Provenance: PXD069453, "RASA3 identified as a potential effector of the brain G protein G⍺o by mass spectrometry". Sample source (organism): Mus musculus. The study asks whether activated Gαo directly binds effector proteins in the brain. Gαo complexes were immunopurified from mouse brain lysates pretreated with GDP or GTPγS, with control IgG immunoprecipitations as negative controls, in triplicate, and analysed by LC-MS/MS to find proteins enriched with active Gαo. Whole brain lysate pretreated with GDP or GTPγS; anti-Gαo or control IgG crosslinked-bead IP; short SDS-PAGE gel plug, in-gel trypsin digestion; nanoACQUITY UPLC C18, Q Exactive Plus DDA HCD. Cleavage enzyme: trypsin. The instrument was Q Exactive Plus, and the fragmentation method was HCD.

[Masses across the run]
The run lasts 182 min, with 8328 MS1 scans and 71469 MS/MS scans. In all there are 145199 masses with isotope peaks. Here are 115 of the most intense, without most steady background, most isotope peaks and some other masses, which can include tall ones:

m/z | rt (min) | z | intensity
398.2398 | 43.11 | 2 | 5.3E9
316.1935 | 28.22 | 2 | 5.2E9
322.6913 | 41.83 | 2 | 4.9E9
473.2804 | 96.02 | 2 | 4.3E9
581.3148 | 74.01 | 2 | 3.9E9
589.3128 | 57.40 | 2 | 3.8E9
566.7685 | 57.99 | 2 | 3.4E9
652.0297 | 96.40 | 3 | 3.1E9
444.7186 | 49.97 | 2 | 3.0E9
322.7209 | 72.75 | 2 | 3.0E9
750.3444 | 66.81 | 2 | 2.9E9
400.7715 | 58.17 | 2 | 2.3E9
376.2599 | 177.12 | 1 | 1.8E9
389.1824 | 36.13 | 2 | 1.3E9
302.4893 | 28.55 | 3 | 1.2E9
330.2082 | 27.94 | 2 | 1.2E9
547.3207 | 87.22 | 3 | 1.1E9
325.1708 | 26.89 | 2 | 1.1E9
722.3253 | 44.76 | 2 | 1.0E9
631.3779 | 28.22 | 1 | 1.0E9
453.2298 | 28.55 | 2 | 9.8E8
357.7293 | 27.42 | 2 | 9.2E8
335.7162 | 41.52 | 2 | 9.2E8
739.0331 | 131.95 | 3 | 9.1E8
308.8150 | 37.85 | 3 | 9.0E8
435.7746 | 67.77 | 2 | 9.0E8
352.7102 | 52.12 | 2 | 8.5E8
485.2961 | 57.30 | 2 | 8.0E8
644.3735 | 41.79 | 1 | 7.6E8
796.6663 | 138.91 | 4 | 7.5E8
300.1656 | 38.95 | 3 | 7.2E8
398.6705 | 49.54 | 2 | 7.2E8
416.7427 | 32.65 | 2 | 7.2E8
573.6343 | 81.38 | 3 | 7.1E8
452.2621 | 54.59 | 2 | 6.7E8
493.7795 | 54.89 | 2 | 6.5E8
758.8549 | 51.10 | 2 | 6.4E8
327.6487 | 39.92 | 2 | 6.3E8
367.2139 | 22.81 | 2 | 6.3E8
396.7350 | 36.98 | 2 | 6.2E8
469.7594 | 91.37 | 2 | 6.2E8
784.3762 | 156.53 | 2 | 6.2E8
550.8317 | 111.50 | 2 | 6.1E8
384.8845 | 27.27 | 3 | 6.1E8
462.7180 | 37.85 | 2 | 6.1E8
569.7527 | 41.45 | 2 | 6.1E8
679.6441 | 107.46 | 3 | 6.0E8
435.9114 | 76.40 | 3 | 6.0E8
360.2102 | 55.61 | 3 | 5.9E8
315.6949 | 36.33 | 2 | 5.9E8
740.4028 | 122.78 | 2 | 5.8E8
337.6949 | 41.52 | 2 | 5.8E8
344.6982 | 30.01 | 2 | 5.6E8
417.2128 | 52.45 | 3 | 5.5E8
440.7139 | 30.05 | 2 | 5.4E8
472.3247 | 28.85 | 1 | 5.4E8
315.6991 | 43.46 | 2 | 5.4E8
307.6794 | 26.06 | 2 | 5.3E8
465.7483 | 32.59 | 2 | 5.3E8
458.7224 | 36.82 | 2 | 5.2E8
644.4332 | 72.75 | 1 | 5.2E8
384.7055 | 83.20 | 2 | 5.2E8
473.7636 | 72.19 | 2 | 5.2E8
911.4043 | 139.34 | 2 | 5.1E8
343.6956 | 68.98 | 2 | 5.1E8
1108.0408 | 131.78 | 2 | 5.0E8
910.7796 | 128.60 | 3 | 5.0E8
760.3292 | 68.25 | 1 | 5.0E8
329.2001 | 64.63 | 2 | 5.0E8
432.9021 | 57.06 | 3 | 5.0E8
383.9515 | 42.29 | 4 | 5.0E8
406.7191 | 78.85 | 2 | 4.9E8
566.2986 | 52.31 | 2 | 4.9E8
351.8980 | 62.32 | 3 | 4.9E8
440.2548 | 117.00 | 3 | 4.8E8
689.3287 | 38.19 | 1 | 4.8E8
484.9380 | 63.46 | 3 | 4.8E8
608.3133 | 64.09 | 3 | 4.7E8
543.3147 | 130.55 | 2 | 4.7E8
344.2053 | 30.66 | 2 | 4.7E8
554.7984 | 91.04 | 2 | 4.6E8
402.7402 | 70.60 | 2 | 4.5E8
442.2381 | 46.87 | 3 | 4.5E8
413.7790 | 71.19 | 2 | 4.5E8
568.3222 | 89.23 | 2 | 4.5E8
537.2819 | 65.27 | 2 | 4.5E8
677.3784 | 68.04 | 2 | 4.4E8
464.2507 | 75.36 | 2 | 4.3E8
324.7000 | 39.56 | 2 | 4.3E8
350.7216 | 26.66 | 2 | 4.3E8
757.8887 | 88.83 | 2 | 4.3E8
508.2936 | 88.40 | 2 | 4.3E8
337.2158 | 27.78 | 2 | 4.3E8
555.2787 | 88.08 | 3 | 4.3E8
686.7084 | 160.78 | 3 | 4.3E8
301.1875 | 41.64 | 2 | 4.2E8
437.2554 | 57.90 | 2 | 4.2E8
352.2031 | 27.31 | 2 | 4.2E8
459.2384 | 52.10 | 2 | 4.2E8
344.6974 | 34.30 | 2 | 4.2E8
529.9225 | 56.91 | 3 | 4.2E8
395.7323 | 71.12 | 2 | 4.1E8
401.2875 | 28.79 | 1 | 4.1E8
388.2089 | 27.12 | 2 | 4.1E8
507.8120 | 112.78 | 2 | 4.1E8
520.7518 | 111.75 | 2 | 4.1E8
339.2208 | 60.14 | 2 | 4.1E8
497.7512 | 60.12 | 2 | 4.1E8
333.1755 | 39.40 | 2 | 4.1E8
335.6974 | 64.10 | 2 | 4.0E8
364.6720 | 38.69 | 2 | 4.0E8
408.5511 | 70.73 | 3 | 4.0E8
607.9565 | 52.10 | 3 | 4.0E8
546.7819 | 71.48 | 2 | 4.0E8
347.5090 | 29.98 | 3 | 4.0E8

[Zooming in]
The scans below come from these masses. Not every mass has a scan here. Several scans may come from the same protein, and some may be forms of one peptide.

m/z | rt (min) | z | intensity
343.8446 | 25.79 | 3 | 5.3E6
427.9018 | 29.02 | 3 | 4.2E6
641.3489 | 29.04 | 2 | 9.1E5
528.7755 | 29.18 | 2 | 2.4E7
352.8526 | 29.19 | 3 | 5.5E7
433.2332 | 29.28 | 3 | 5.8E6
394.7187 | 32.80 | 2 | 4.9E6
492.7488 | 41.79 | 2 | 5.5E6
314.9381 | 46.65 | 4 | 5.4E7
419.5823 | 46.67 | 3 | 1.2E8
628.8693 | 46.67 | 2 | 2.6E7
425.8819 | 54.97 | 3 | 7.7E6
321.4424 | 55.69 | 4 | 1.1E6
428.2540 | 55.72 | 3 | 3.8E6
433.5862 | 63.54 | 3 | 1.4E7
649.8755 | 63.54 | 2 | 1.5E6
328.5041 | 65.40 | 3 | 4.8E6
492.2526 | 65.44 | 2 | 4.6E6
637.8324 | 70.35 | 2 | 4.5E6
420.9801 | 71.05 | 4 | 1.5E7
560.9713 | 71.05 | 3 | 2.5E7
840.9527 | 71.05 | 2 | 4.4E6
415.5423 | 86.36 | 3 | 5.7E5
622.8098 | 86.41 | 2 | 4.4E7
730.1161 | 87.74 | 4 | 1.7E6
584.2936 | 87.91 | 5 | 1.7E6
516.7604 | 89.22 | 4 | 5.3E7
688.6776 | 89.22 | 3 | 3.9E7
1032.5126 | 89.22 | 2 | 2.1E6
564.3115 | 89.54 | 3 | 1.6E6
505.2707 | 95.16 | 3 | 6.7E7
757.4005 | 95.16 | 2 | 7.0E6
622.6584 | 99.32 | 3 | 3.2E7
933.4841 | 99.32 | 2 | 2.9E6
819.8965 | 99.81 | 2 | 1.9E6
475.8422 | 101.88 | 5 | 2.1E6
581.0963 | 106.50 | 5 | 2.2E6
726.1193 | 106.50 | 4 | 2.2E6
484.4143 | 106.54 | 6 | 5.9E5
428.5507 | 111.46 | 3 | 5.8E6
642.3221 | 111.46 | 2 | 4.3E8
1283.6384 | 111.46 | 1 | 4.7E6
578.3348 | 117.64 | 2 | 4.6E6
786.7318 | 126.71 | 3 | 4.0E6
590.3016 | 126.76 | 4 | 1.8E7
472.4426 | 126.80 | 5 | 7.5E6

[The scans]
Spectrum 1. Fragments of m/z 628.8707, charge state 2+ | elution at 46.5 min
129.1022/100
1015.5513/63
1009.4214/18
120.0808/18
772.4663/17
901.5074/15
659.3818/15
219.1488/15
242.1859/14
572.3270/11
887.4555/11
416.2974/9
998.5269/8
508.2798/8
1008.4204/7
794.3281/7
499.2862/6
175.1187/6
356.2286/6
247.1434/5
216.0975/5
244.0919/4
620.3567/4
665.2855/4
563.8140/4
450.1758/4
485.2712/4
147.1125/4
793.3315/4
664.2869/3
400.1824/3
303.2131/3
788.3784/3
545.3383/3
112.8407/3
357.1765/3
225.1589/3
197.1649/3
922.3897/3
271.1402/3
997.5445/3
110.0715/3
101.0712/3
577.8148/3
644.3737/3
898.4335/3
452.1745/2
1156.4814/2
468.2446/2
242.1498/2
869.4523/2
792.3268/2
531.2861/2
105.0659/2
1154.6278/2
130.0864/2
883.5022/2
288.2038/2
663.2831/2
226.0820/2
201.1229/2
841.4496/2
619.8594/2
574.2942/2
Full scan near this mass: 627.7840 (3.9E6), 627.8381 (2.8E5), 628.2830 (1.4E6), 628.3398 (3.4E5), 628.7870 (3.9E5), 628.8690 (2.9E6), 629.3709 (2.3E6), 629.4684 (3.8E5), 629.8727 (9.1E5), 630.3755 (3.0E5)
What each peak is: 129.10 y1-H2O | 130.09 y1-NH3 | 147.11 y1 | 216.10 int NE-CO | 225.16 b2-NH3 | 226.08 int NE-H2O | 242.19 b2 | 244.09 int NE | 303.21 y2 | 356.23 b3 | 357.18 int NEL | 416.30 y3 | 468.24 b4-NH3 | 485.27 b4 | 508.28 y8++ | 545.34 y4 | 563.81 y9-NH3++ | 572.33 y9++ | 619.86 parent-H2O++ | 620.36 parent-NH3++ | 659.38 y5 | 772.47 y6 | 883.50 y7-H2O | 901.51 y7 | 997.54 y8-H2O | 998.53 y8-NH3 | 1015.55 y8
Best candidate: LKNELNELRK
P(correct): 99%
Lower-ranked matches: none close

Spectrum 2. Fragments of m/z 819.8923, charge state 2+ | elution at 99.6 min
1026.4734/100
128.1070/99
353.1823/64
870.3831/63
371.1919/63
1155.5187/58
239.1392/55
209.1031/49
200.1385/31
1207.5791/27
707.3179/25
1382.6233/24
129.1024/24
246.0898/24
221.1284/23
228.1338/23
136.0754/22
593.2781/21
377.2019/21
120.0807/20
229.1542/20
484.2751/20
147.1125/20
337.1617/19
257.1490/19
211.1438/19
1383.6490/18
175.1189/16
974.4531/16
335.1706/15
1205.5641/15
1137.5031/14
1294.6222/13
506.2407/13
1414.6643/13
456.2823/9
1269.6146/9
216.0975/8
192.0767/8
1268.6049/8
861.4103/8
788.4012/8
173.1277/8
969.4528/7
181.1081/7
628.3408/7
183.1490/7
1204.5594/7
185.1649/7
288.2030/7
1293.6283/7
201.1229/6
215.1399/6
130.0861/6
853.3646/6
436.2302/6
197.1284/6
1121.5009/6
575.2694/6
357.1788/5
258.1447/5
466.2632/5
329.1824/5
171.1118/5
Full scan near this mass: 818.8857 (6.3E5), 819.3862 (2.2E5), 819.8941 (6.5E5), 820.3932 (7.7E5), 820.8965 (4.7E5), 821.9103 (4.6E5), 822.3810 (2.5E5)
What each peak is: 128.11 a1 | 129.10 y1-H2O | 130.09 y1-NH3 | 136.08 Imm-Y | 147.11 y1 | 200.14 int NL-CO | 216.10 int TN | 228.13 int NL | 229.15 a2 | 239.14 b2-H2O | 257.15 b2 | 258.14 y2-H2O | 329.18 int TNL | 353.18 b3-H2O | 357.18 int NLE | 371.19 b3 | 377.20 y3 | 456.28 a4 | 466.26 b4-H2O | 484.28 b4 | 506.24 y4 | 575.27 y5-H2O | 593.28 y5 | 707.32 y6 | 853.36 y7-NH3 | 870.38 y7 | 969.45 y8 | 1026.47 y9 | 1137.50 y10-H2O | 1155.52 y10 | 1268.60 y11 | 1269.61 y11 isotope
Best candidate: (+42.01)-LTNLEGVYNSETEK
P(correct): 85%
Lower-ranked matches: none close

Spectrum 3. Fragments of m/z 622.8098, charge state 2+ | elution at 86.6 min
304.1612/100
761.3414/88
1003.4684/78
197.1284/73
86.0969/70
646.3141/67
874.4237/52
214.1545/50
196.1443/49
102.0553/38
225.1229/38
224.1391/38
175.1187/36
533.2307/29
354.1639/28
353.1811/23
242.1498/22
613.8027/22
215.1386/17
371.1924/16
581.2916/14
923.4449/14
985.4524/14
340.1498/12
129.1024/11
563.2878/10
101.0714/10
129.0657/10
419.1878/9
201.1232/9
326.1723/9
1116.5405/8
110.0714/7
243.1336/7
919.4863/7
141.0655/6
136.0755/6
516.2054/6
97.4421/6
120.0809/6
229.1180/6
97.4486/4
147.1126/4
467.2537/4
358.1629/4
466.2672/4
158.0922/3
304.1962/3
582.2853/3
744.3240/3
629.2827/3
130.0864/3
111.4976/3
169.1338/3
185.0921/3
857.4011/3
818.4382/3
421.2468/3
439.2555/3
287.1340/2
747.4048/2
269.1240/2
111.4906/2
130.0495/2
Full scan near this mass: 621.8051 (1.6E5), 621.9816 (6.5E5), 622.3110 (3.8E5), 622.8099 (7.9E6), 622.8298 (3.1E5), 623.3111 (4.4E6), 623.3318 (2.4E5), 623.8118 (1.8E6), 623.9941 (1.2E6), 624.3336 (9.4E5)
What each peak is: 86.10 Imm-L/I | 101.07 a1 | 102.06 Imm-E | 158.09 y1-NH3 | 175.12 y1 | 201.12 int LD-CO | 214.15 a2 | 215.14 int LE-CO | 224.14 b2-H2O | 225.12 b2-NH3 | 229.12 int LD | 242.15 b2 | 243.13 int LE | 287.13 y2-NH3 | 304.16 y2 | 340.15 int ELD-H2O | 353.18 b3-H2O | 354.16 b3-NH3 | 358.16 int ELD | 371.19 b3 | 419.19 y3 | 466.27 b4-H2O | 467.25 b4-NH3 | 516.21 y4-NH3 | 533.23 y4 | 581.29 b5-H2O | 613.80 parent-H2O++ | 629.28 y5-NH3 | 646.31 y5 | 761.34 y6 | 857.40 y7-NH3 | 874.42 y7 | 923.44 b8-H2O | 985.45 y8-H2O | 1003.47 y8
Best candidate: QLELDLNDER
P(correct): 99%
Lower-ranked matches: none close

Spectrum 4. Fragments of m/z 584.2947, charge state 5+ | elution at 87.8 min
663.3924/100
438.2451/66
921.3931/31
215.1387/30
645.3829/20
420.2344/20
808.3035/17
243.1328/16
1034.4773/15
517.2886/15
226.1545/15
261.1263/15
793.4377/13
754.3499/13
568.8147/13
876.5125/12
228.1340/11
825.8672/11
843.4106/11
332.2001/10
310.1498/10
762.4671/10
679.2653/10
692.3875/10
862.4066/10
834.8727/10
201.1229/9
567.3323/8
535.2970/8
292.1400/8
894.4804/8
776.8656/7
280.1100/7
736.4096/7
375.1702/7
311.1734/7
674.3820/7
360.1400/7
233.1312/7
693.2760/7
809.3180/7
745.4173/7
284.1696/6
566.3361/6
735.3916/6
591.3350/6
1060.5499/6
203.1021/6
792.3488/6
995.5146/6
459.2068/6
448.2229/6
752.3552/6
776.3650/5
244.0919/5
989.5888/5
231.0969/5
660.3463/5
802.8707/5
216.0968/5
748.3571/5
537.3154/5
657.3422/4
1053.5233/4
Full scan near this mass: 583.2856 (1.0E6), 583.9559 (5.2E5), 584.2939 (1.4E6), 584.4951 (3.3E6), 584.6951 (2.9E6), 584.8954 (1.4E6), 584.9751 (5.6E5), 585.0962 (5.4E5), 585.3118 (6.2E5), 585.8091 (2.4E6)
What each peak is: 215.14 a2 | 226.15 int PK | 228.13 int LN | 233.13 int LM(+15.99)-CO | 243.13 b2 | 261.13 int LM(+15.99) | 284.17 y2 | 292.14 int PGH | 311.17 int NVP | 332.20 y6++ | 375.17 int M(+15.99)LN | 420.23 y4-H2O | 438.25 y4 | 517.29 int PKPGH | 566.34 y5 | 568.81 y10++ | 663.39 y6 | 752.36 b18+++ | 762.47 y7 | 825.87 b13-H2O++ | 834.87 b13++ | 921.39 b7 | 989.59 y9 | 1034.48 b8
Best candidate: LEERYDDLKEEM(+15.99)TLM(+15.99)LNVPKPGHK
P(correct): 99%
Lower-ranked matches: none close

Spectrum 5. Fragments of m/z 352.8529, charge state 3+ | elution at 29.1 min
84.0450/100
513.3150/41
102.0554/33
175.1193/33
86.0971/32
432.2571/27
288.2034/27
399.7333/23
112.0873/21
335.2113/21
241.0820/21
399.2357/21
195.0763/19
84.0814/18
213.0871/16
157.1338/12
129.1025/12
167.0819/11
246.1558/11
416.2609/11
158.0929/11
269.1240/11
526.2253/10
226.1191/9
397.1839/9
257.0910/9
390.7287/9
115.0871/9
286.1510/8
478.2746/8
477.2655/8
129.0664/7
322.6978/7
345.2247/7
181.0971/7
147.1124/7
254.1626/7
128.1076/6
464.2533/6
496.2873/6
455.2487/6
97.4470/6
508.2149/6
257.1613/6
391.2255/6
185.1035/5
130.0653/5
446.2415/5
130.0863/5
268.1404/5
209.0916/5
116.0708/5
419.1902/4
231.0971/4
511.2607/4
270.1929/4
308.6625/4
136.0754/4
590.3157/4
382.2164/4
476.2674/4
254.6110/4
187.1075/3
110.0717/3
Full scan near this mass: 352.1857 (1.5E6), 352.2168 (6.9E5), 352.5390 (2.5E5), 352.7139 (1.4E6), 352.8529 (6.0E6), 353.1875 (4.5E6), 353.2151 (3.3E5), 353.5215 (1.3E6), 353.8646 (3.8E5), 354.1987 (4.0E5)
What each peak is: 84.05 Imm-E-H2O | 86.10 Imm-L/I | 102.06 a1 | 112.09 Imm-R-NH3 | 158.09 y1-NH3 | 175.12 y1 | 226.12 int PQ | 231.10 a2 | 241.08 b2-H2O | 254.16 int RP | 257.16 y4++ | 268.14 int ER-H2O | 270.19 y2-H2O | 286.15 int ER | 288.20 y2 | 335.21 y5++ | 390.73 y6-H2O++ | 399.24 y3-NH3 | 399.73 y6++ | 416.26 y3 | 455.25 y7-H2O++ | 464.25 y7++ | 496.29 y4-NH3 | 511.26 int ERPQ | 513.32 y4 | 526.23 b4-H2O
Best candidate: EEERPQIR
P(correct): 99%
Lower-ranked matches: none close

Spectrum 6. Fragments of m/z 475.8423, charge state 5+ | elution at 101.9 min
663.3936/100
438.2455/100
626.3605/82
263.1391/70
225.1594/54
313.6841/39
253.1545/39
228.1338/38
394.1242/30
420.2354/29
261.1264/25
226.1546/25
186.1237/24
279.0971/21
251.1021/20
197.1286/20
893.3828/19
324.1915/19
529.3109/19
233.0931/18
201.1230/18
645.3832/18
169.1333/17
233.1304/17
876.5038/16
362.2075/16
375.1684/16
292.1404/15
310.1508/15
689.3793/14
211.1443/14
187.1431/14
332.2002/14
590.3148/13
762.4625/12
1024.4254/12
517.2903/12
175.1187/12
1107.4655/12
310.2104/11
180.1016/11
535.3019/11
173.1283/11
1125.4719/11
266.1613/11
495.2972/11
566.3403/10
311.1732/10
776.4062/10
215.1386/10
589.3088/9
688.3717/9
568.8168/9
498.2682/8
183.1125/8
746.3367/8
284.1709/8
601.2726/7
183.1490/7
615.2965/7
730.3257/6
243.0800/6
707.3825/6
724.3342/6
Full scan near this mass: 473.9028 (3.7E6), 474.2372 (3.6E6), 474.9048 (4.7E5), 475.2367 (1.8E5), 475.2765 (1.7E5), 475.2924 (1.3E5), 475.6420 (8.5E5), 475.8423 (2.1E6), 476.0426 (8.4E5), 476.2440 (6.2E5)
What each peak is: 251.10 a2 | 266.16 y2-H2O | 279.10 b2 | 284.17 y2 | 292.14 int PGH | 311.17 int NVP | 332.20 y6++ | 375.17 int M(+15.99)LN | 394.12 b3 | 420.24 y4-H2O | 438.25 y4 | 495.30 y9++ | 517.29 int PKPGH | 566.34 y5 | 568.82 y10++ | 663.39 y6 | 746.34 b6-H2O | 762.46 y7 | 876.50 y8 | 893.38 b7 | 1024.43 b8 | 1107.47 b9-H2O | 1125.47 b9
Best candidate: YDDLKEEMTLM(+15.99)LNVPKPGHK with an M+1 precursor
P(correct): 99%
Lower-ranked matches: none close

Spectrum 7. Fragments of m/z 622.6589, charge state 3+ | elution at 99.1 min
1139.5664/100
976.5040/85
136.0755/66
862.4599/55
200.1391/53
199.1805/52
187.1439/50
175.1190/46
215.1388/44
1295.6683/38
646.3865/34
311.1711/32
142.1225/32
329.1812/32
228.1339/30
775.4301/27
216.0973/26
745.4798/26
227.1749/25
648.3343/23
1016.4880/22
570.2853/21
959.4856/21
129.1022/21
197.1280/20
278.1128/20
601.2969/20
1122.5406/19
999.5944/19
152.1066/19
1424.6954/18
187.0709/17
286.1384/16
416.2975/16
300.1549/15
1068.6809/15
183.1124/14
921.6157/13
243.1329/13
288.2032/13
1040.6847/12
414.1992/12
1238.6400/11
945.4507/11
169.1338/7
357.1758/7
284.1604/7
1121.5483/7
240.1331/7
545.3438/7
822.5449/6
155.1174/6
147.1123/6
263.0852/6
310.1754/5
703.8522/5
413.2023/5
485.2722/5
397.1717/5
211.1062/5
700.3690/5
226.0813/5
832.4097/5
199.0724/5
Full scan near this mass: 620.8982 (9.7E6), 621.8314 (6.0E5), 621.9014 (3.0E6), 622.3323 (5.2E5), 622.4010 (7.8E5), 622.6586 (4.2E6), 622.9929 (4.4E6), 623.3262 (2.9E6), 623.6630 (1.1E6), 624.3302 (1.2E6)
What each peak is: 136.08 Imm-Y | 175.12 y1 | 187.07 int EG | 187.14 a2 | 197.13 b2-H2O | 200.14 y3-NH3++ | 215.14 b2 | 216.10 int TN | 228.13 int NL | 243.13 int LE | 278.11 int YN | 286.14 int EGV | 288.20 y2 | 300.15 int LEG | 311.17 b3-H2O | 329.18 b3 | 357.18 int NLE | 414.20 int NLEG | 416.30 y3 | 545.34 y4 | 570.29 y9++ | 646.39 y5 | 648.33 y11++ | 703.85 y12-H2O++ | 775.43 y6 | 862.46 y7 | 959.49 y8-NH3 | 976.50 y8 | 1121.55 y9-H2O | 1122.54 y9-NH3 | 1139.57 y9 | 1238.64 y10 | 1295.67 y11 | 1424.70 y12
Best candidate: LTNLEGVYNSETEKLR
P(correct): 99%
Lower-ranked matches: none close

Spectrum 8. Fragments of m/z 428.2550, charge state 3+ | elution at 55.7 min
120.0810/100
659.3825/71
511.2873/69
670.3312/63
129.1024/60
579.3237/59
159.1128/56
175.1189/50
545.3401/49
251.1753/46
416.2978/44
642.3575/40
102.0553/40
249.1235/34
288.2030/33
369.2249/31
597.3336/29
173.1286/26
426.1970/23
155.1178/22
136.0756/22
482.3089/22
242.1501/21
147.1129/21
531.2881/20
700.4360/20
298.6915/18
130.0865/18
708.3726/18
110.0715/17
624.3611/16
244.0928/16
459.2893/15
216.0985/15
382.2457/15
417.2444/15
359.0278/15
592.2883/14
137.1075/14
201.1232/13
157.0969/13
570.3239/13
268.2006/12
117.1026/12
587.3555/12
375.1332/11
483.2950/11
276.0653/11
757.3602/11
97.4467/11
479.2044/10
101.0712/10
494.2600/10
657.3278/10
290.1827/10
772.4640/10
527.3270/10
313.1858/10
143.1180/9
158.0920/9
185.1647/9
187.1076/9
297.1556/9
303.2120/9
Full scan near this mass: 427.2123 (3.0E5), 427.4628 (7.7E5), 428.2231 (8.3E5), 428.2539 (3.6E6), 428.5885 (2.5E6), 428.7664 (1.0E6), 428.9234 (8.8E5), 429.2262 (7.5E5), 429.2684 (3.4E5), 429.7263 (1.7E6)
Against scan 1, the neutral mass is about 26.02 Da heavier. The peaks in common include that scan's y1, y2, y3, y4, y5 and y6. Shifted by that mass: that scan's b2 to 268.20, b3 to 382.25, b4 to 511.29.
What each peak is: 102.06 Imm-E | 129.10 y1-H2O | 130.09 y1-NH3 | 147.11 y1 | 251.18 b2-NH3 | 268.20 b2 | 303.21 y2 | 382.25 b3 | 416.30 y3 | 483.30 a4 | 494.26 b4-NH3 | 511.29 b4 | 527.33 y4-H2O | 545.34 y4 | 624.36 b5 | 642.36 y5-NH3 | 659.38 y5 | 772.46 y6
Best candidate: (+26.02)-LKNELNELRK
P(correct): 85%
Lower-ranked matches: none close

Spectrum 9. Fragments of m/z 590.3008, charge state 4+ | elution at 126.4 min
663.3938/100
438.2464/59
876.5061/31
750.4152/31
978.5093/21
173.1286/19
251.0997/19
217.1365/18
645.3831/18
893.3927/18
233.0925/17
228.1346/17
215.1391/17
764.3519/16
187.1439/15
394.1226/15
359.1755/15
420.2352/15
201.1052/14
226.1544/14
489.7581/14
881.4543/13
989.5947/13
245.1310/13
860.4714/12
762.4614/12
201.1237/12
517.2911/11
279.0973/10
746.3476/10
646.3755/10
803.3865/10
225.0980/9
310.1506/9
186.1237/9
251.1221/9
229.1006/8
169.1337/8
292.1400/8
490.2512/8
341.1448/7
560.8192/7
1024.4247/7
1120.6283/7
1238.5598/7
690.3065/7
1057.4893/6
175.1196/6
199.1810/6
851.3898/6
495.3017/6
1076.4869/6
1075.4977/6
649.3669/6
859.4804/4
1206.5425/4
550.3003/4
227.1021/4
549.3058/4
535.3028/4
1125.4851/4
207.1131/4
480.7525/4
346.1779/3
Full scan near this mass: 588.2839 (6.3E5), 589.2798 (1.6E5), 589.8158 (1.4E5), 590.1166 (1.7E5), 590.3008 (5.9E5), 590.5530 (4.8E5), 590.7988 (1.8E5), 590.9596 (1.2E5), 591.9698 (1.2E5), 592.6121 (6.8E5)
Relative to scan 4, the neutral mass is about 559.26 Da lighter. Recurring here: that scan's y4, y6, y7 and y9.
What each peak is: 187.14 int TL-CO | 215.14 int TL | 217.14 int LM-CO | 226.15 int PK | 228.13 int LN | 245.13 int LM | 251.10 a2 | 279.10 b2 | 292.14 int PGH | 346.18 int MTL | 359.18 int MLN | 394.12 b3 | 420.24 y4-H2O | 438.25 y4 | 495.30 y9++ | 517.29 int PKPGH | 560.82 y10++ | 646.38 y6-NH3 | 663.39 y6 | 762.46 y7 | 764.35 b6 | 859.48 y8-NH3 | 876.51 y8 | 893.39 b7 | 989.59 y9 | 1024.42 b8 | 1120.63 y10 | 1125.49 b9 | 1238.56 b10
Best candidate: YDDLKEEMTLMLNVPKPGHK
P(correct): 99%
Lower-ranked matches: none close
Another precursor seems to contribute: SIPMTVDFIR/2 at m/z 589.82, with 175.12 y1 | 201.12 b2 | 550.30 y4 | 649.37 y5 | 750.42 y6 | 881.45 y7 | 978.51 y8

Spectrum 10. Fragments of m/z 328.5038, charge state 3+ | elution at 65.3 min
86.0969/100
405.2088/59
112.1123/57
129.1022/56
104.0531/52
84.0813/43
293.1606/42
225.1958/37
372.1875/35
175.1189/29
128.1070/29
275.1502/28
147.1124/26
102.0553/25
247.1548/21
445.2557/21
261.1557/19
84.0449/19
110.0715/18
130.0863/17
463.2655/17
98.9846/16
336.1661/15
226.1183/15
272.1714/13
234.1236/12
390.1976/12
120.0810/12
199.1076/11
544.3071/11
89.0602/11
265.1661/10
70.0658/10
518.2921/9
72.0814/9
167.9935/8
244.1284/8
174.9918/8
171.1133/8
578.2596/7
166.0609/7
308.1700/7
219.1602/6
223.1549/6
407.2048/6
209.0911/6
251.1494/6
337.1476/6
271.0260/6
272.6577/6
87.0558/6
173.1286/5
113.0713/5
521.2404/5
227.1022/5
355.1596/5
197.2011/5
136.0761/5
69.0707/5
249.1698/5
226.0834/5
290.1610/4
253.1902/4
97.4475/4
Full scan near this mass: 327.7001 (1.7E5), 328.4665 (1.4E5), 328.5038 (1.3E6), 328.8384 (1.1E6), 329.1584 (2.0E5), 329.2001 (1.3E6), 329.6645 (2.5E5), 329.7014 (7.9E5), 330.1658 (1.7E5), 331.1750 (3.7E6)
What each peak is: 84.04 Imm-E-H2O | 84.08 Imm-K-NH3 | 86.10 Imm-L/I | 87.06 Imm-N | 102.06 Imm-E | 104.05 Imm-M | 110.07 Imm-H | 128.11 a1 | 129.10 y1-H2O | 130.09 y1-NH3 | 147.11 y1 | 171.11 int IG | 223.15 int HI-CO | 244.13 y2-NH3 | 251.15 int HI | 261.16 y2 | 265.17 a2 | 275.15 b2-H2O | 293.16 b2 | 308.17 int HIG | 372.19 y3-H2O | 390.20 y3 | 445.26 b4-H2O | 463.27 b4 | 521.24 y4 | 578.26 y5
Best candidate: (+42.01)-LHIGMENK
P(correct): 85%
Lower-ranked matches: none close

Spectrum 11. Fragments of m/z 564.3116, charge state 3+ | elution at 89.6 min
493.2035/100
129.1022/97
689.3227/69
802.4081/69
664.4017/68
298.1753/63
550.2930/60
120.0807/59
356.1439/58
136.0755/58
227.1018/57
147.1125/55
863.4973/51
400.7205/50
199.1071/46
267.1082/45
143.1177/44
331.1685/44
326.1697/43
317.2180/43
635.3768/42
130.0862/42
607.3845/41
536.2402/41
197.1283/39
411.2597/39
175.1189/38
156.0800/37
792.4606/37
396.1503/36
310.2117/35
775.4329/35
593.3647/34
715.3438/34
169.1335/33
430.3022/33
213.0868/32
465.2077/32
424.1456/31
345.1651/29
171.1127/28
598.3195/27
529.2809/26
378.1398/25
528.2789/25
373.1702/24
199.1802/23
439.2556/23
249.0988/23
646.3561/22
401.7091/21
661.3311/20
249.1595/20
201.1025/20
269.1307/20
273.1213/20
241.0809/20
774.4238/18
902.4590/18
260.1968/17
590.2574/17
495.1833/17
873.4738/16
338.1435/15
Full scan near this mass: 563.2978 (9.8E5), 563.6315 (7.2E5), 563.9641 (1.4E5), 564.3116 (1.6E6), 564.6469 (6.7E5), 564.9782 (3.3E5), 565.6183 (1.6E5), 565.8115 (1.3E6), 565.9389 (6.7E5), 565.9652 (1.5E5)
What each peak is: 129.10 y1-H2O | 130.09 y1-NH3 | 136.08 Imm-Y | 147.11 y1 | 260.20 y2 | 269.13 b2-NH3 | 317.22 y3 | 430.30 y4 | 529.28 b4 | 593.36 y5 | 664.40 y6 | 715.34 b6 | 775.43 y7-NH3 | 792.46 y7 | 863.50 y8
Best candidate: (+26.02)-MKDKGEIAQAYIGLK
P(correct): 80%
Lower-ranked matches: none close

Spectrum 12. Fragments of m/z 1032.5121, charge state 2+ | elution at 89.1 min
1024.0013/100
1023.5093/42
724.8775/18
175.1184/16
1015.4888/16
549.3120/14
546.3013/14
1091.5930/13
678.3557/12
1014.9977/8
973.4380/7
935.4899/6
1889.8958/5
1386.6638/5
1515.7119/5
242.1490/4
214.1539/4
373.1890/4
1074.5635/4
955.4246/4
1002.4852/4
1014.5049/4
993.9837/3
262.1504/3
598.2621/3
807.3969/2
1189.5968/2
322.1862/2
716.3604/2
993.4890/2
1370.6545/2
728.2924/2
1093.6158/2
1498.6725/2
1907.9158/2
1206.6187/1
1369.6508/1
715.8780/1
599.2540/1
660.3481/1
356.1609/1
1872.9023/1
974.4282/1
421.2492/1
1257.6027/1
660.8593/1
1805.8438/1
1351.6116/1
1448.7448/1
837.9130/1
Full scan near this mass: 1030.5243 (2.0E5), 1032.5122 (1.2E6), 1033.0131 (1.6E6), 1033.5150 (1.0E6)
What each peak is: 175.12 y1 | 214.15 a2 | 242.15 b2 | 322.19 y2 | 356.16 b3-NH3 | 373.19 b3 | 546.30 y8++ | 549.31 y4 | 598.26 b5-H2O | 660.35 y10++ | 678.36 y5 | 716.36 y11-NH3++ | 724.88 y11++ | 728.29 b6-NH3 | 807.40 y6 | 837.91 y13-NH3++ | 935.49 y7 | 955.42 b8-H2O | 1023.51 parent-H2O++ | 1024.00 parent-NH3++ | 1074.56 y8-NH3 | 1091.59 y8 | 1189.60 y9-NH3 | 1206.62 y9 | 1386.66 b11 | 1448.74 y11 | 1498.67 b12-NH3 | 1515.71 b12 | 1805.84 y14-NH3 | 1889.90 b15
Best candidate: QLMQDELDRKEEQVFR
P(correct): 99%
Lower-ranked matches: none close

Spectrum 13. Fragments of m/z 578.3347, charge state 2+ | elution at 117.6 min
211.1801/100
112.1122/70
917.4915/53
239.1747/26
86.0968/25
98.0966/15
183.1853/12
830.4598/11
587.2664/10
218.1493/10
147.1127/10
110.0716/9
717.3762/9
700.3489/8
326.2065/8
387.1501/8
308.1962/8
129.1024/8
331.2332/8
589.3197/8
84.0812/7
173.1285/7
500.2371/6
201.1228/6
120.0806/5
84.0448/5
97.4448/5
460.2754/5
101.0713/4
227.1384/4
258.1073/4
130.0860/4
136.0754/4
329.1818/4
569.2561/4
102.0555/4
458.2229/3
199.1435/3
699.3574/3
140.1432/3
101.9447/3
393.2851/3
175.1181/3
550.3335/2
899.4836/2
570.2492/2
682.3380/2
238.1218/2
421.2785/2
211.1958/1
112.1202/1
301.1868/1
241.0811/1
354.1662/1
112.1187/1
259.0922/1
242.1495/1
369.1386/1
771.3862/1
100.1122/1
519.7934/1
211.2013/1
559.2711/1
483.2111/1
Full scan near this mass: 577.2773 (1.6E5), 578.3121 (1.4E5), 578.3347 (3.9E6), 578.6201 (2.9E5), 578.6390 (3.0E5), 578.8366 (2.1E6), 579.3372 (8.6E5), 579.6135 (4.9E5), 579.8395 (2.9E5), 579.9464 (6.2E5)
What each peak is: 84.04 Imm-E-H2O | 84.08 Imm-K-NH3 | 86.10 Imm-L/I | 98.10 a1 | 101.07 Imm-Q | 102.06 Imm-E | 129.10 y1-H2O | 130.09 y1-NH3 | 147.11 y1 | 201.12 y2-NH3 | 211.18 a2 | 218.15 y2 | 239.17 b2 | 241.08 int EE-H2O | 242.15 int LQ | 258.11 int QE | 259.09 int EE | 308.20 b3-H2O | 326.21 b3 | 329.18 int SLQ | 331.23 y3 | 369.14 int QEE-H2O | 387.15 int QEE | 421.28 b4-H2O | 458.22 int SLQE | 460.28 y4 | 500.24 int LQEE | 589.32 y5 | 700.35 y6-NH3 | 717.38 y6 | 830.46 y7 | 899.48 y8-H2O | 917.49 y8
Best candidate: (+26.02)-VLSLQEEIAK
P(correct): 80%
Lower-ranked matches: none close

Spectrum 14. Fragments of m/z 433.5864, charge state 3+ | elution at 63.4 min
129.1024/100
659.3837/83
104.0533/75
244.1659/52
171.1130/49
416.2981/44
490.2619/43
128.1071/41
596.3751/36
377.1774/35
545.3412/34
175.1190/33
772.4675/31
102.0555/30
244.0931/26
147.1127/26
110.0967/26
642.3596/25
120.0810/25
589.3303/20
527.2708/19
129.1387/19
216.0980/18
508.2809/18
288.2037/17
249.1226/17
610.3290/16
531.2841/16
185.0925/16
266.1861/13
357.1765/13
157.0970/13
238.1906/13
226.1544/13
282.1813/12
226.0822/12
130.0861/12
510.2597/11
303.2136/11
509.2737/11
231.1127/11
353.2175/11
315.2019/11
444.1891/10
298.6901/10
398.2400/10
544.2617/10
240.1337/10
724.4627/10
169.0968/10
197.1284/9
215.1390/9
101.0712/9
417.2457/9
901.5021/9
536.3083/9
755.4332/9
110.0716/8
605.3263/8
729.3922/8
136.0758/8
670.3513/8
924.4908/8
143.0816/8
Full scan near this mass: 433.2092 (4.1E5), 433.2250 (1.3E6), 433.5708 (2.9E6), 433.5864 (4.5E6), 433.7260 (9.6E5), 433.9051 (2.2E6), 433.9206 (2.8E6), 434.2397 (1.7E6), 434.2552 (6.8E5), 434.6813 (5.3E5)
Against scan 1, the neutral mass is about 42.01 Da heavier. The peaks in common include scan 1's y1, y2, y3, y4, y5, y6, y7 and y8++. Moved by the same mass: that scan's b3 to 398.24.
What each peak is: 102.06 Imm-E | 128.11 a1 | 129.10 y1-H2O | 130.09 y1-NH3 | 147.11 y1 | 266.19 b2-H2O | 303.21 y2 | 357.18 int NEL | 398.24 b3 | 416.30 y3 | 490.26 b8-NH3++ | 508.28 y8++ | 509.27 b4-H2O | 510.26 b4-NH3 | 545.34 y4 | 642.36 y5-NH3 | 659.38 y5 | 772.47 y6 | 901.50 y7
Best candidate: (+42.01)-LKNELNELRK
P(correct): 90%
Lower-ranked matches: none close

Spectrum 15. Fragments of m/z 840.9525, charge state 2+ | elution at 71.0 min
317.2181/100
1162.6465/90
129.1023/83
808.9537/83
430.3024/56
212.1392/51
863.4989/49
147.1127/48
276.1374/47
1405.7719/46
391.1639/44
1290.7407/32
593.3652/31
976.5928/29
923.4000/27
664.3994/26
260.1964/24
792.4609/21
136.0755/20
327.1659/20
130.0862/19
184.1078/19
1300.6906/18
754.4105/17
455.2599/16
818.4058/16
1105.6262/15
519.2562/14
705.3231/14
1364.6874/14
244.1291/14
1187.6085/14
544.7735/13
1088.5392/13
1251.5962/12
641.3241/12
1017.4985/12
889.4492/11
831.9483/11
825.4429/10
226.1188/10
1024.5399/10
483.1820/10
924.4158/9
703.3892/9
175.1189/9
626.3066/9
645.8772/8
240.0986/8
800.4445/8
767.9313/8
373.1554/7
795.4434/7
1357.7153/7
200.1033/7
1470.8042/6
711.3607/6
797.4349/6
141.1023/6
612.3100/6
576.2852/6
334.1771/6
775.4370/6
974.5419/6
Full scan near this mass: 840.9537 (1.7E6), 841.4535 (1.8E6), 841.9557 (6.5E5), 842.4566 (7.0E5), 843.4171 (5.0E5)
What each peak is: 129.10 y1-H2O | 130.09 y1-NH3 | 136.08 Imm-Y | 147.11 y1 | 200.10 int AQ | 212.14 b2-CH4SO | 244.13 int KD | 260.20 y2 | 276.14 b2 | 317.22 y3 | 327.17 b3-CH4SO | 334.18 int YIG | 373.16 b3-H2O | 391.16 b3 | 430.30 y4 | 455.26 b4-CH4SO | 519.26 b4 | 544.77 b10++ | 576.29 b5 | 593.37 y5 | 626.31 b11++ | 641.32 b6-CH4SO | 645.88 y12++ | 664.40 y6 | 703.39 y13++ | 705.32 b6 | 711.36 b13++ | 754.41 b7-CH4SO | 775.44 y7-NH3 | 792.46 y7 | 808.95 parent-CH4SO++ | 818.41 b7 | 825.44 b8-CH4SO | 831.95 parent-H2O++ | 863.50 y8 | 889.45 b8 | 1017.50 b9 | 1024.54 b10-CH4SO | 1088.54 b10 | 1105.63 y10 | 1162.65 y11 | 1187.61 b11-CH4SO | 1251.60 b11 | 1290.74 y12 | 1300.69 b12-CH4SO | 1357.72 b13-CH4SO | 1364.69 b12 | 1405.77 y13
Best candidate: M(+15.99)KDKGEIAQAYIGLK
P(correct): 99%
Lower-ranked matches: none close

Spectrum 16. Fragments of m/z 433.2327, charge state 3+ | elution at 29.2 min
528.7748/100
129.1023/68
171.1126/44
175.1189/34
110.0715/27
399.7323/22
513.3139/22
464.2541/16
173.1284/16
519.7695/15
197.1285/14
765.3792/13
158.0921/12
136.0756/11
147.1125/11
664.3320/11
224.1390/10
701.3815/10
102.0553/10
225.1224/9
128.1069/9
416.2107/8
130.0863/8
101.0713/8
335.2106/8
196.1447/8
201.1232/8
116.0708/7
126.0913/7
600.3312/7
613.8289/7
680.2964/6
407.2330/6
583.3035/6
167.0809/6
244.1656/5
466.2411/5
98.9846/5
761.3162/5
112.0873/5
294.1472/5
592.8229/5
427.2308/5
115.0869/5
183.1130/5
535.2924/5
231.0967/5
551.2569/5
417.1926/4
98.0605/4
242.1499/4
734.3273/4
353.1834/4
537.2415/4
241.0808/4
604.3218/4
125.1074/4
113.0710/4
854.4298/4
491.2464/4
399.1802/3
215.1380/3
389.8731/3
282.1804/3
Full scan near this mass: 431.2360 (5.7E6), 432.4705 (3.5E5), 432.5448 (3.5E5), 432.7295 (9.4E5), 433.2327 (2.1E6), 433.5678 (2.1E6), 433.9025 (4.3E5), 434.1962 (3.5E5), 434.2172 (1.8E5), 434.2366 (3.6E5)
Relative to scan 5, this peptide measures about 241.14 Da heavier. The peaks in common include scan 5's y1, y4, y5++, y6++ and y7++.
What each peak is: 101.07 Imm-Q | 102.06 Imm-E | 112.09 Imm-R-NH3 | 158.09 y1-NH3 | 175.12 y1 | 224.14 b2-H2O | 225.12 b2-NH3 | 242.15 b2 | 335.21 y5++ | 353.18 b3-H2O | 399.73 y6++ | 427.23 parent-H2O+++ | 464.25 y7++ | 513.31 y4 | 519.77 y8-H2O++ | 528.77 y8++ | 592.82 y9++
Best candidate: (+42.01)-AKEEERPQIR
P(correct): 70%
Lower-ranked matches: AK(+42.01)EEERPQIR (5%)
These differ only in where the modification sits.

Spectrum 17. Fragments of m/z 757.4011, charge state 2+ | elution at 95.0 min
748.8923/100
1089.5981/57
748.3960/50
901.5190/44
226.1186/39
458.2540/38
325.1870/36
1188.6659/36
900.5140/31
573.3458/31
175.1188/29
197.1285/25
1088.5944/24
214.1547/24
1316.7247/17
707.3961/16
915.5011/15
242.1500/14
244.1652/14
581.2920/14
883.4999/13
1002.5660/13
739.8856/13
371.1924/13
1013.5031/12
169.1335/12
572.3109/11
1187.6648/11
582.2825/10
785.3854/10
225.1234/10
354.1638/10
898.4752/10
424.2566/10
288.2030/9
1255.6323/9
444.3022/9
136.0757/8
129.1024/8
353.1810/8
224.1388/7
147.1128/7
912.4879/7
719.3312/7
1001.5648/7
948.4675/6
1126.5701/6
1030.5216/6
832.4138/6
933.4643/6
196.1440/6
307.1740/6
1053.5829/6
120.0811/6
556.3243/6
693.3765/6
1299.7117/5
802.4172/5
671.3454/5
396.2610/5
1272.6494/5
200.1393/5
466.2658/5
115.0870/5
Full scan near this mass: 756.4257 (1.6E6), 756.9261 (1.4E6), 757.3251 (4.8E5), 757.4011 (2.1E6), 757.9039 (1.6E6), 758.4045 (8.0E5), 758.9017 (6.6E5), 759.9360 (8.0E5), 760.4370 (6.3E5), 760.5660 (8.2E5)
Compared with scan 3, the neutral mass is about 269.18 Da heavier. The peaks in common include that scan's b2, b3 and y1. Moved by the same mass: that scan's y2 to 573.35 (y4 here), y4 to 802.42 (y6 here), y5 to 915.50 (y7 here), y6 to 1030.52 (y8 here), y8 to 1272.65 (y10 here).
What each peak is: 175.12 y1 | 214.15 a2 | 224.14 b2-H2O | 225.12 b2-NH3 | 242.15 b2 | 288.20 y2 | 353.18 b3-H2O | 354.16 b3-NH3 | 371.19 b3 | 444.30 y3 | 458.25 y7++ | 466.27 b4-H2O | 556.32 y4-NH3 | 572.31 y9++ | 573.35 y4 | 581.29 b5-H2O | 582.28 b5-NH3 | 671.35 y5-NH3 | 693.38 y11++ | 748.40 parent-H2O++ | 748.89 parent-NH3++ | 785.39 y6-NH3 | 802.42 y6 | 898.48 y7-NH3 | 915.50 y7 | 1013.50 y8-NH3 | 1030.52 y8 | 1255.63 y10-NH3 | 1272.65 y10
Best candidate: QLELDLNDERLR
P(correct): 99%
Lower-ranked matches: none close
Another precursor seems to contribute: VPQVSTPTLVEVSR/2 at m/z 756.42, with 197.13 b2 | 325.19 b3 | 424.26 b4 | 900.51 y8 | 1001.56 y9 | 1088.59 y10 | 1187.66 y11

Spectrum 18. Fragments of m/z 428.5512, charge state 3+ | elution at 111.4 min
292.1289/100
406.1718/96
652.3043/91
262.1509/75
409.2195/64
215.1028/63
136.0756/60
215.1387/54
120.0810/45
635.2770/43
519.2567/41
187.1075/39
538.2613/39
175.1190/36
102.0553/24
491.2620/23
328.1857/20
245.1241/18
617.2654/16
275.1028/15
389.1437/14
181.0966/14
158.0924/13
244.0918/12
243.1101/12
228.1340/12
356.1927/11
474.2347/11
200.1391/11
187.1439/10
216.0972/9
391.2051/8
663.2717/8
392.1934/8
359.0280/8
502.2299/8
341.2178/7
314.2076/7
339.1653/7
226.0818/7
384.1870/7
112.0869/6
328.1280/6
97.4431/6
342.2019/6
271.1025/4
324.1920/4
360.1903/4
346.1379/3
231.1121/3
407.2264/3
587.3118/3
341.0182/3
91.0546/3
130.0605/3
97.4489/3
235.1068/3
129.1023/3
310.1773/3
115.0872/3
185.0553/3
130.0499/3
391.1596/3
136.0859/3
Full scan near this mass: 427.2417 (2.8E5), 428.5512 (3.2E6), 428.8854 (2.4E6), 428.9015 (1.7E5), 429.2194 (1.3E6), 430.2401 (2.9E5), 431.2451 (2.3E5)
What each peak is: 102.06 Imm-E | 112.09 Imm-R-NH3 | 120.08 Imm-F | 136.08 Imm-Y | 158.09 y1-NH3 | 175.12 y1 | 200.14 int NL-CO | 216.10 int NE-CO | 226.08 int NE-H2O | 228.13 int NL | 235.11 int FS | 243.11 int QN | 244.09 int NE | 245.12 y2-NH3 | 262.15 y2 | 275.10 b2-NH3 | 292.13 b2 | 341.22 int NLL | 356.19 int QNL | 389.14 b3-NH3 | 391.16 int NEF | 391.21 y3-H2O | 392.19 y3-NH3 | 406.17 b3 | 409.22 y3 | 491.26 a4 | 502.23 b4-NH3 | 519.26 b4 | 538.26 y4 | 635.28 y5-NH3 | 652.30 y5
Best candidate: YQNLLNEFSR
P(correct): 99%
Lower-ranked matches: none close

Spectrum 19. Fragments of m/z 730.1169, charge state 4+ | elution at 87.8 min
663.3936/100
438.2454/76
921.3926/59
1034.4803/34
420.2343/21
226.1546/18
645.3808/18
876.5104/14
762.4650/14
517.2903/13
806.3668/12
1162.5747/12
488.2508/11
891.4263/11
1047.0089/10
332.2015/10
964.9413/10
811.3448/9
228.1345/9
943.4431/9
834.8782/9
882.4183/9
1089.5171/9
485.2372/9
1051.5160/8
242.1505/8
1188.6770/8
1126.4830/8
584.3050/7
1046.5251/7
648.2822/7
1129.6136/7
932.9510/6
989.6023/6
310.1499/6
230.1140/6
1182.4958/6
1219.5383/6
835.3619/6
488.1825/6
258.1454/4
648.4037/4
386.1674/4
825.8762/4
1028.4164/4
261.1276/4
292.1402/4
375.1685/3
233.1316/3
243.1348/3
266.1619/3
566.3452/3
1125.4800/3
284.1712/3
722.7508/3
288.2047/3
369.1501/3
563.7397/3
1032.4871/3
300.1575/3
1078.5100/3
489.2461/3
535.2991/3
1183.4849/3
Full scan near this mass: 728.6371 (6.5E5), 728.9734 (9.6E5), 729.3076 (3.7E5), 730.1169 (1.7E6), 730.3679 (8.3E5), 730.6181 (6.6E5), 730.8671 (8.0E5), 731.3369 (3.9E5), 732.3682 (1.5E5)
Same neutral mass as scan 4, at another charge and at about the same time. Shared peaks include that scan's b13++, y2, y4, y5, y6, y6++, y7 and y9.
What each peak is: 226.15 int PK | 228.13 int LN | 233.13 int LM(+15.99)-CO | 243.13 b2 | 258.15 int KE | 261.13 int LM(+15.99) | 266.16 y2-H2O | 284.17 y2 | 292.14 int PGH | 332.20 y6++ | 375.17 int M(+15.99)LN | 420.23 y4-H2O | 438.25 y4 | 517.29 int PKPGH | 566.35 y5 | 663.39 y6 | 762.47 y7 | 806.37 b6 | 825.88 b13-H2O++ | 834.88 b13++ | 876.51 y8 | 882.42 b14-H2O++ | 891.43 b14++ | 921.39 b7 | 964.94 b15++ | 989.60 y9 | 1034.48 b8 | 1078.51 b17++ | 1162.57 b9
Best candidate: LEERYDDLKEEM(+15.99)TLM(+15.99)LNVPKPGHK
P(correct): 99%
Lower-ranked matches: none close

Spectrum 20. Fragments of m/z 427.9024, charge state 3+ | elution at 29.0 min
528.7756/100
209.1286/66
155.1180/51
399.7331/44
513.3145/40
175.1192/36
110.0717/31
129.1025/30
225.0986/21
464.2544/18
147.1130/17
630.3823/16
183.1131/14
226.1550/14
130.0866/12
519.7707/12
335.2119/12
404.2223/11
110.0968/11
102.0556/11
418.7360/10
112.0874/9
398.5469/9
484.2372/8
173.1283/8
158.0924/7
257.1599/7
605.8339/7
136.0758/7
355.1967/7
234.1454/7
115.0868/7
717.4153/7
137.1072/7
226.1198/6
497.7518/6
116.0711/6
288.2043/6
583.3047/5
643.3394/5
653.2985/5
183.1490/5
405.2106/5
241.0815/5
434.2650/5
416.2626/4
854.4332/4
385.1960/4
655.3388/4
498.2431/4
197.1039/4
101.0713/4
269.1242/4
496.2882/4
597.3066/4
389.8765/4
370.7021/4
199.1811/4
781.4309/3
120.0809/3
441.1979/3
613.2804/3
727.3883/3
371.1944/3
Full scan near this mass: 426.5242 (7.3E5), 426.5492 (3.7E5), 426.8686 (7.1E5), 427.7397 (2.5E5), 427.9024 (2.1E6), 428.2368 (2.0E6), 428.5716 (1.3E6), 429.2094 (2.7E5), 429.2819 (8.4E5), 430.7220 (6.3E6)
Compared with scan 5, the neutral mass is about 225.15 Da heavier. The peaks in common include scan 5's y1, y2, y3, y4, y4++, y5++, y6++ and y7++.
What each peak is: 101.07 Imm-Q | 102.06 Imm-E | 112.09 Imm-R-NH3 | 158.09 y1-NH3 | 175.12 y1 | 209.13 b2-NH3 | 226.12 int PQ | 226.16 b2 | 257.16 y4++ | 288.20 y2 | 335.21 y5++ | 355.20 b3 | 385.20 b6++ | 399.73 y6++ | 416.26 y3 | 464.25 y7++ | 484.24 b4 | 496.29 y4-NH3 | 497.75 b8++ | 513.31 y4 | 519.77 y8-H2O++ | 528.78 y8++ | 613.28 b5 | 781.43 y6-NH3
Best candidate: (+26.02)-AKEEERPQIR
P(correct): 90%
Lower-ranked matches: none close

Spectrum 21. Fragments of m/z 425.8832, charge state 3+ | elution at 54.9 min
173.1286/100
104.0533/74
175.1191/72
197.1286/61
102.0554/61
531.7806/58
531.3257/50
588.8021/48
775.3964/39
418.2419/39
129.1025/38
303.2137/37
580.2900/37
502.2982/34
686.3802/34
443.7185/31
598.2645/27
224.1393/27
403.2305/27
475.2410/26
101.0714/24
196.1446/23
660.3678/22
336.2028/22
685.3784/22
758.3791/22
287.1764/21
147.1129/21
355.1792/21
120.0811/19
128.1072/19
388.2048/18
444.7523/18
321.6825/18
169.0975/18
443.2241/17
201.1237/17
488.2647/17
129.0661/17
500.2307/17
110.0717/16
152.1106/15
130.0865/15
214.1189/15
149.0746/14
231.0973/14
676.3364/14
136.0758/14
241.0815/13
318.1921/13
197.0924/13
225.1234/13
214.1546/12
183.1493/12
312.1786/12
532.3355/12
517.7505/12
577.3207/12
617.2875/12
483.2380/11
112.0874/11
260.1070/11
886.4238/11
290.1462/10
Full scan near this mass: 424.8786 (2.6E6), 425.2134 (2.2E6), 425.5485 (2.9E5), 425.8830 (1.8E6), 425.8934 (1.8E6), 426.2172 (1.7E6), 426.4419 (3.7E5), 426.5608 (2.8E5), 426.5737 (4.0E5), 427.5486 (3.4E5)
Compared with scan 12, the neutral mass is about 788.38 Da lighter. Shifted by that mass, divided by the ion's charge: scan 12's y7 to 147.11 (y1 here), y8 to 303.21 (y2 here), y8++ to 152.11 (y2++ here), y9 to 418.24 (y3 here), y11 to 660.37 (y5 here).
What each peak is: 101.07 a1 | 102.06 Imm-E | 104.05 Imm-M | 112.09 Imm-R-NH3 | 129.10 y1-H2O | 130.09 y1-NH3 | 147.11 y1 | 152.11 y2++ | 214.15 a2 | 224.14 b2-H2O | 225.12 b2-NH3 | 303.21 y2 | 321.68 y5-H2O++ | 355.18 b3-H2O | 388.20 y6++ | 418.24 y3 | 443.22 y7-H2O++ | 443.72 y7-NH3++ | 483.24 b4-H2O | 517.75 y8++ | 531.33 y4 | 598.26 b5-H2O | 660.37 y5 | 775.40 y6 | 886.42 y7-NH3
Best candidate: QLMQDELDRK
P(correct): 99%
Lower-ranked matches: none close

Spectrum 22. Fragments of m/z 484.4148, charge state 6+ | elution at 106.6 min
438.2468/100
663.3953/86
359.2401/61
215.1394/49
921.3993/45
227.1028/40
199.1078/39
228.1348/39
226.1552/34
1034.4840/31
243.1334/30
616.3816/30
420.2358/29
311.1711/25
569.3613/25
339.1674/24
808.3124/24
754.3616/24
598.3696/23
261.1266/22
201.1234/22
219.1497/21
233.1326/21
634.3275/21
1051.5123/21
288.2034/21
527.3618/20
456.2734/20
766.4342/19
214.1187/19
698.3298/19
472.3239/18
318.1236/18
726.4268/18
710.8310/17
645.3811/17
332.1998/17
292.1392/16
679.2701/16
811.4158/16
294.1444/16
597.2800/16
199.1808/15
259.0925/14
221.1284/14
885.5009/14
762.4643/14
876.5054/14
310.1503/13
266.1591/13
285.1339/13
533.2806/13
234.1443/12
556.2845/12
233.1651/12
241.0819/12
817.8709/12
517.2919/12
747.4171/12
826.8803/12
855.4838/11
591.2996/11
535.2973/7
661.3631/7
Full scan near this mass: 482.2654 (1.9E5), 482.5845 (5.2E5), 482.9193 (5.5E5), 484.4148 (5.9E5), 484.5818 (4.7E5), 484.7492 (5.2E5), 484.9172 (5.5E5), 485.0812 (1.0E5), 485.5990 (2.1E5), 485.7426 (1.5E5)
Against scan 4, the neutral mass is about 15.99 Da lighter. The peaks in common include scan 4's b2, b7, b8, y4, y6, y6++ and y7. Moved by the same mass, divided by the ion's charge: scan 4's b13++ to 826.88.
What each peak is: 215.14 a2 | 243.13 b2 | 292.14 int PGH | 311.17 int NVP | 332.20 y6++ | 420.24 y4-H2O | 438.25 y4 | 517.29 int PKPGH | 663.40 y6 | 710.83 b11++ | 762.46 y7 | 817.87 b13-H2O++ | 826.88 b13++ | 876.51 y8 | 921.40 b7 | 1034.48 b8
Best candidate: LEERYDDLKEEMTLM(+15.99)LNVPKPGHK
P(correct): 85%
Lower-ranked matches: none close

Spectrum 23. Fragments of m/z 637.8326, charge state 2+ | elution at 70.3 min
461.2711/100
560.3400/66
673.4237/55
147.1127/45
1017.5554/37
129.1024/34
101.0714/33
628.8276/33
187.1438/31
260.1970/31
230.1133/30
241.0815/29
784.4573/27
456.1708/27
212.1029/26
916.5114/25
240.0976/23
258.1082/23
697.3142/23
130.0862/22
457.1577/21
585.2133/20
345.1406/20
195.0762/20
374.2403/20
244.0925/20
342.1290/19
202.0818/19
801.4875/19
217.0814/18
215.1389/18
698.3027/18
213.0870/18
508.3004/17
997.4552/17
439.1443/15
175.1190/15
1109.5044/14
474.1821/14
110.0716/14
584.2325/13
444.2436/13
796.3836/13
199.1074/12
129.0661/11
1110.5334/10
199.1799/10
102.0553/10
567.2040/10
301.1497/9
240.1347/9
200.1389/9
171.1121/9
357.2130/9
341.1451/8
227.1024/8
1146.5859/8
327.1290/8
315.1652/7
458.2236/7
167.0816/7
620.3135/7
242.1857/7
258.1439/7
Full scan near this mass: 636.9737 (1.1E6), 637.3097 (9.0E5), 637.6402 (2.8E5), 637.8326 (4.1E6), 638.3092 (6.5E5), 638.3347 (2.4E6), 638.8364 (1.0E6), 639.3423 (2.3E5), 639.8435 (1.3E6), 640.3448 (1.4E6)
What each peak is: 101.07 a1 | 102.06 Imm-E | 129.10 y1-H2O | 130.09 y1-NH3 | 147.11 y1 | 202.08 int SN | 217.08 int TD | 230.11 a2 | 240.10 b2-H2O | 241.08 b2-NH3 | 242.19 y2-H2O | 244.09 int DQ | 258.11 b2 | 260.20 y2 | 301.15 int VSN | 315.17 int SNL | 327.13 int TDQ-H2O | 341.15 b3-H2O | 342.13 b3-NH3 | 345.14 int TDQ | 357.21 y3-NH3 | 374.24 y3 | 444.24 y4-NH3 | 456.17 b4-H2O | 457.16 b4-NH3 | 458.22 int TDQL | 461.27 y4 | 474.18 b4 | 560.34 y5 | 584.23 b5-H2O | 585.21 b5-NH3 | 628.83 parent-H2O++ | 673.42 y6 | 697.31 b6-H2O | 698.30 b6-NH3 | 784.46 y7-NH3 | 796.38 b7-H2O | 801.49 y7 | 916.51 y8 | 997.46 b9-H2O | 1017.56 y9 | 1110.53 b10-H2O
Best candidate: QETDQLVSNLK
P(correct): 99%
Lower-ranked matches: none close

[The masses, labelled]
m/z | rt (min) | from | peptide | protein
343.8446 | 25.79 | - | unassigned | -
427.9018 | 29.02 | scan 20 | (+26.02)-AKEEERPQIR | Myo5a
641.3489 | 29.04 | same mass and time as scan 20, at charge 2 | (+26.02)-AKEEERPQIR | Myo5a
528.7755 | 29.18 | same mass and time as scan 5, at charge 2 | EEERPQIR | Myo5a
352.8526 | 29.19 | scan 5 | EEERPQIR | Myo5a
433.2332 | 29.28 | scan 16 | (+42.01)-AKEEERPQIR (uncertain) | Myo5a, if the peptide is right
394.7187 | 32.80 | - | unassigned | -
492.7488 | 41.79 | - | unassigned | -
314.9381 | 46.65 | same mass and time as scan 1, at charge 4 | LKNELNELRK | Myo5a
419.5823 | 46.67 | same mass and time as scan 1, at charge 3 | LKNELNELRK | Myo5a
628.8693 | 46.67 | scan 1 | LKNELNELRK | Myo5a
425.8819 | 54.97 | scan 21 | QLMQDELDRK | Myo5a
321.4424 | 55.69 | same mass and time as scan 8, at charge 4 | (+26.02)-LKNELNELRK | Myo5a
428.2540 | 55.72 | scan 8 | (+26.02)-LKNELNELRK | Myo5a
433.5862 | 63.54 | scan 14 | (+42.01)-LKNELNELRK | Myo5a
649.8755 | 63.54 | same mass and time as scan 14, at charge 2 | (+42.01)-LKNELNELRK | Myo5a
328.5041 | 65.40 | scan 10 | (+42.01)-LHIGMENK | Myo5a
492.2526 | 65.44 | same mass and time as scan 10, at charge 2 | (+42.01)-LHIGMENK | Myo5a
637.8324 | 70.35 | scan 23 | QETDQLVSNLK | Myo5a
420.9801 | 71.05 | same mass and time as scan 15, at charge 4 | M(+15.99)KDKGEIAQAYIGLK | Myo5a
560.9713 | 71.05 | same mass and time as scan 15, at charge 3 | M(+15.99)KDKGEIAQAYIGLK | Myo5a
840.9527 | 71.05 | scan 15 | M(+15.99)KDKGEIAQAYIGLK | Myo5a
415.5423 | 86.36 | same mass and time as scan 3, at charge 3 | QLELDLNDER | Myo5a
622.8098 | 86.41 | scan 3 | QLELDLNDER | Myo5a
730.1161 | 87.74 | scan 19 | LEERYDDLKEEM(+15.99)TLM(+15.99)LNVPKPGHK | Myo5a
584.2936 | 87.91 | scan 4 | LEERYDDLKEEM(+15.99)TLM(+15.99)LNVPKPGHK | Myo5a
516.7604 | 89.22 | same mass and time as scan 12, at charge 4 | QLMQDELDRKEEQVFR | Myo5a
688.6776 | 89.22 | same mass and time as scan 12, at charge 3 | QLMQDELDRKEEQVFR | Myo5a
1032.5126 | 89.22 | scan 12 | QLMQDELDRKEEQVFR | Myo5a
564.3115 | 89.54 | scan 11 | (+26.02)-MKDKGEIAQAYIGLK (uncertain) | Myo5a, if the peptide is right
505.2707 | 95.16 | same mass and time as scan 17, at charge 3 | QLELDLNDERLR | Myo5a
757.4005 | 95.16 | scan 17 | QLELDLNDERLR | Myo5a
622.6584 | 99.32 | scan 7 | LTNLEGVYNSETEKLR | Myo5a
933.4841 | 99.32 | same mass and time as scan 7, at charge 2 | LTNLEGVYNSETEKLR | Myo5a
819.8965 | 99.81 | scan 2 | (+42.01)-LTNLEGVYNSETEK | Myo5a
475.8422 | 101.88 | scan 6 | YDDLKEEMTLM(+15.99)LNVPKPGHK with an M+1 precursor | Myo5a
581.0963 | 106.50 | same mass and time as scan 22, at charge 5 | LEERYDDLKEEMTLM(+15.99)LNVPKPGHK | Myo5a
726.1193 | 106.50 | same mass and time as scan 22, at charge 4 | LEERYDDLKEEMTLM(+15.99)LNVPKPGHK | Myo5a
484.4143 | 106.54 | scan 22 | LEERYDDLKEEMTLM(+15.99)LNVPKPGHK | Myo5a
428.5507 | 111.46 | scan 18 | YQNLLNEFSR | Myo5a
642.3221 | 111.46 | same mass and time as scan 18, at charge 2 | YQNLLNEFSR | Myo5a
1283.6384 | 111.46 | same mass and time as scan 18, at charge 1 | YQNLLNEFSR | Myo5a
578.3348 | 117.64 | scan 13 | (+26.02)-VLSLQEEIAK (uncertain) | Myo5a, if the peptide is right
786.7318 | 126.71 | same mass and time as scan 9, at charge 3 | YDDLKEEMTLMLNVPKPGHK | Myo5a
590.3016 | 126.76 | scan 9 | YDDLKEEMTLMLNVPKPGHK | Myo5a
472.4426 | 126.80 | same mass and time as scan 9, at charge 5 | YDDLKEEMTLMLNVPKPGHK | Myo5a

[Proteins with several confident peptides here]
- Scans 1, 2, 3, 4, 5, 6, 7, 8, 9, 10, 12, 14, 15, 17, 18, 19, 20, 21, 22 and 23: 15 peptides of Unconventional myosin-Va (Myo5a, Q99104). These scans cover residues 921-928, 950-965, 1018-1028, 1066-1111, 1170-1185, 1188-1197, 1218-1227 and 1302-1316 of its 1853 residues. Scans 11, 13 and 16 may belong here too.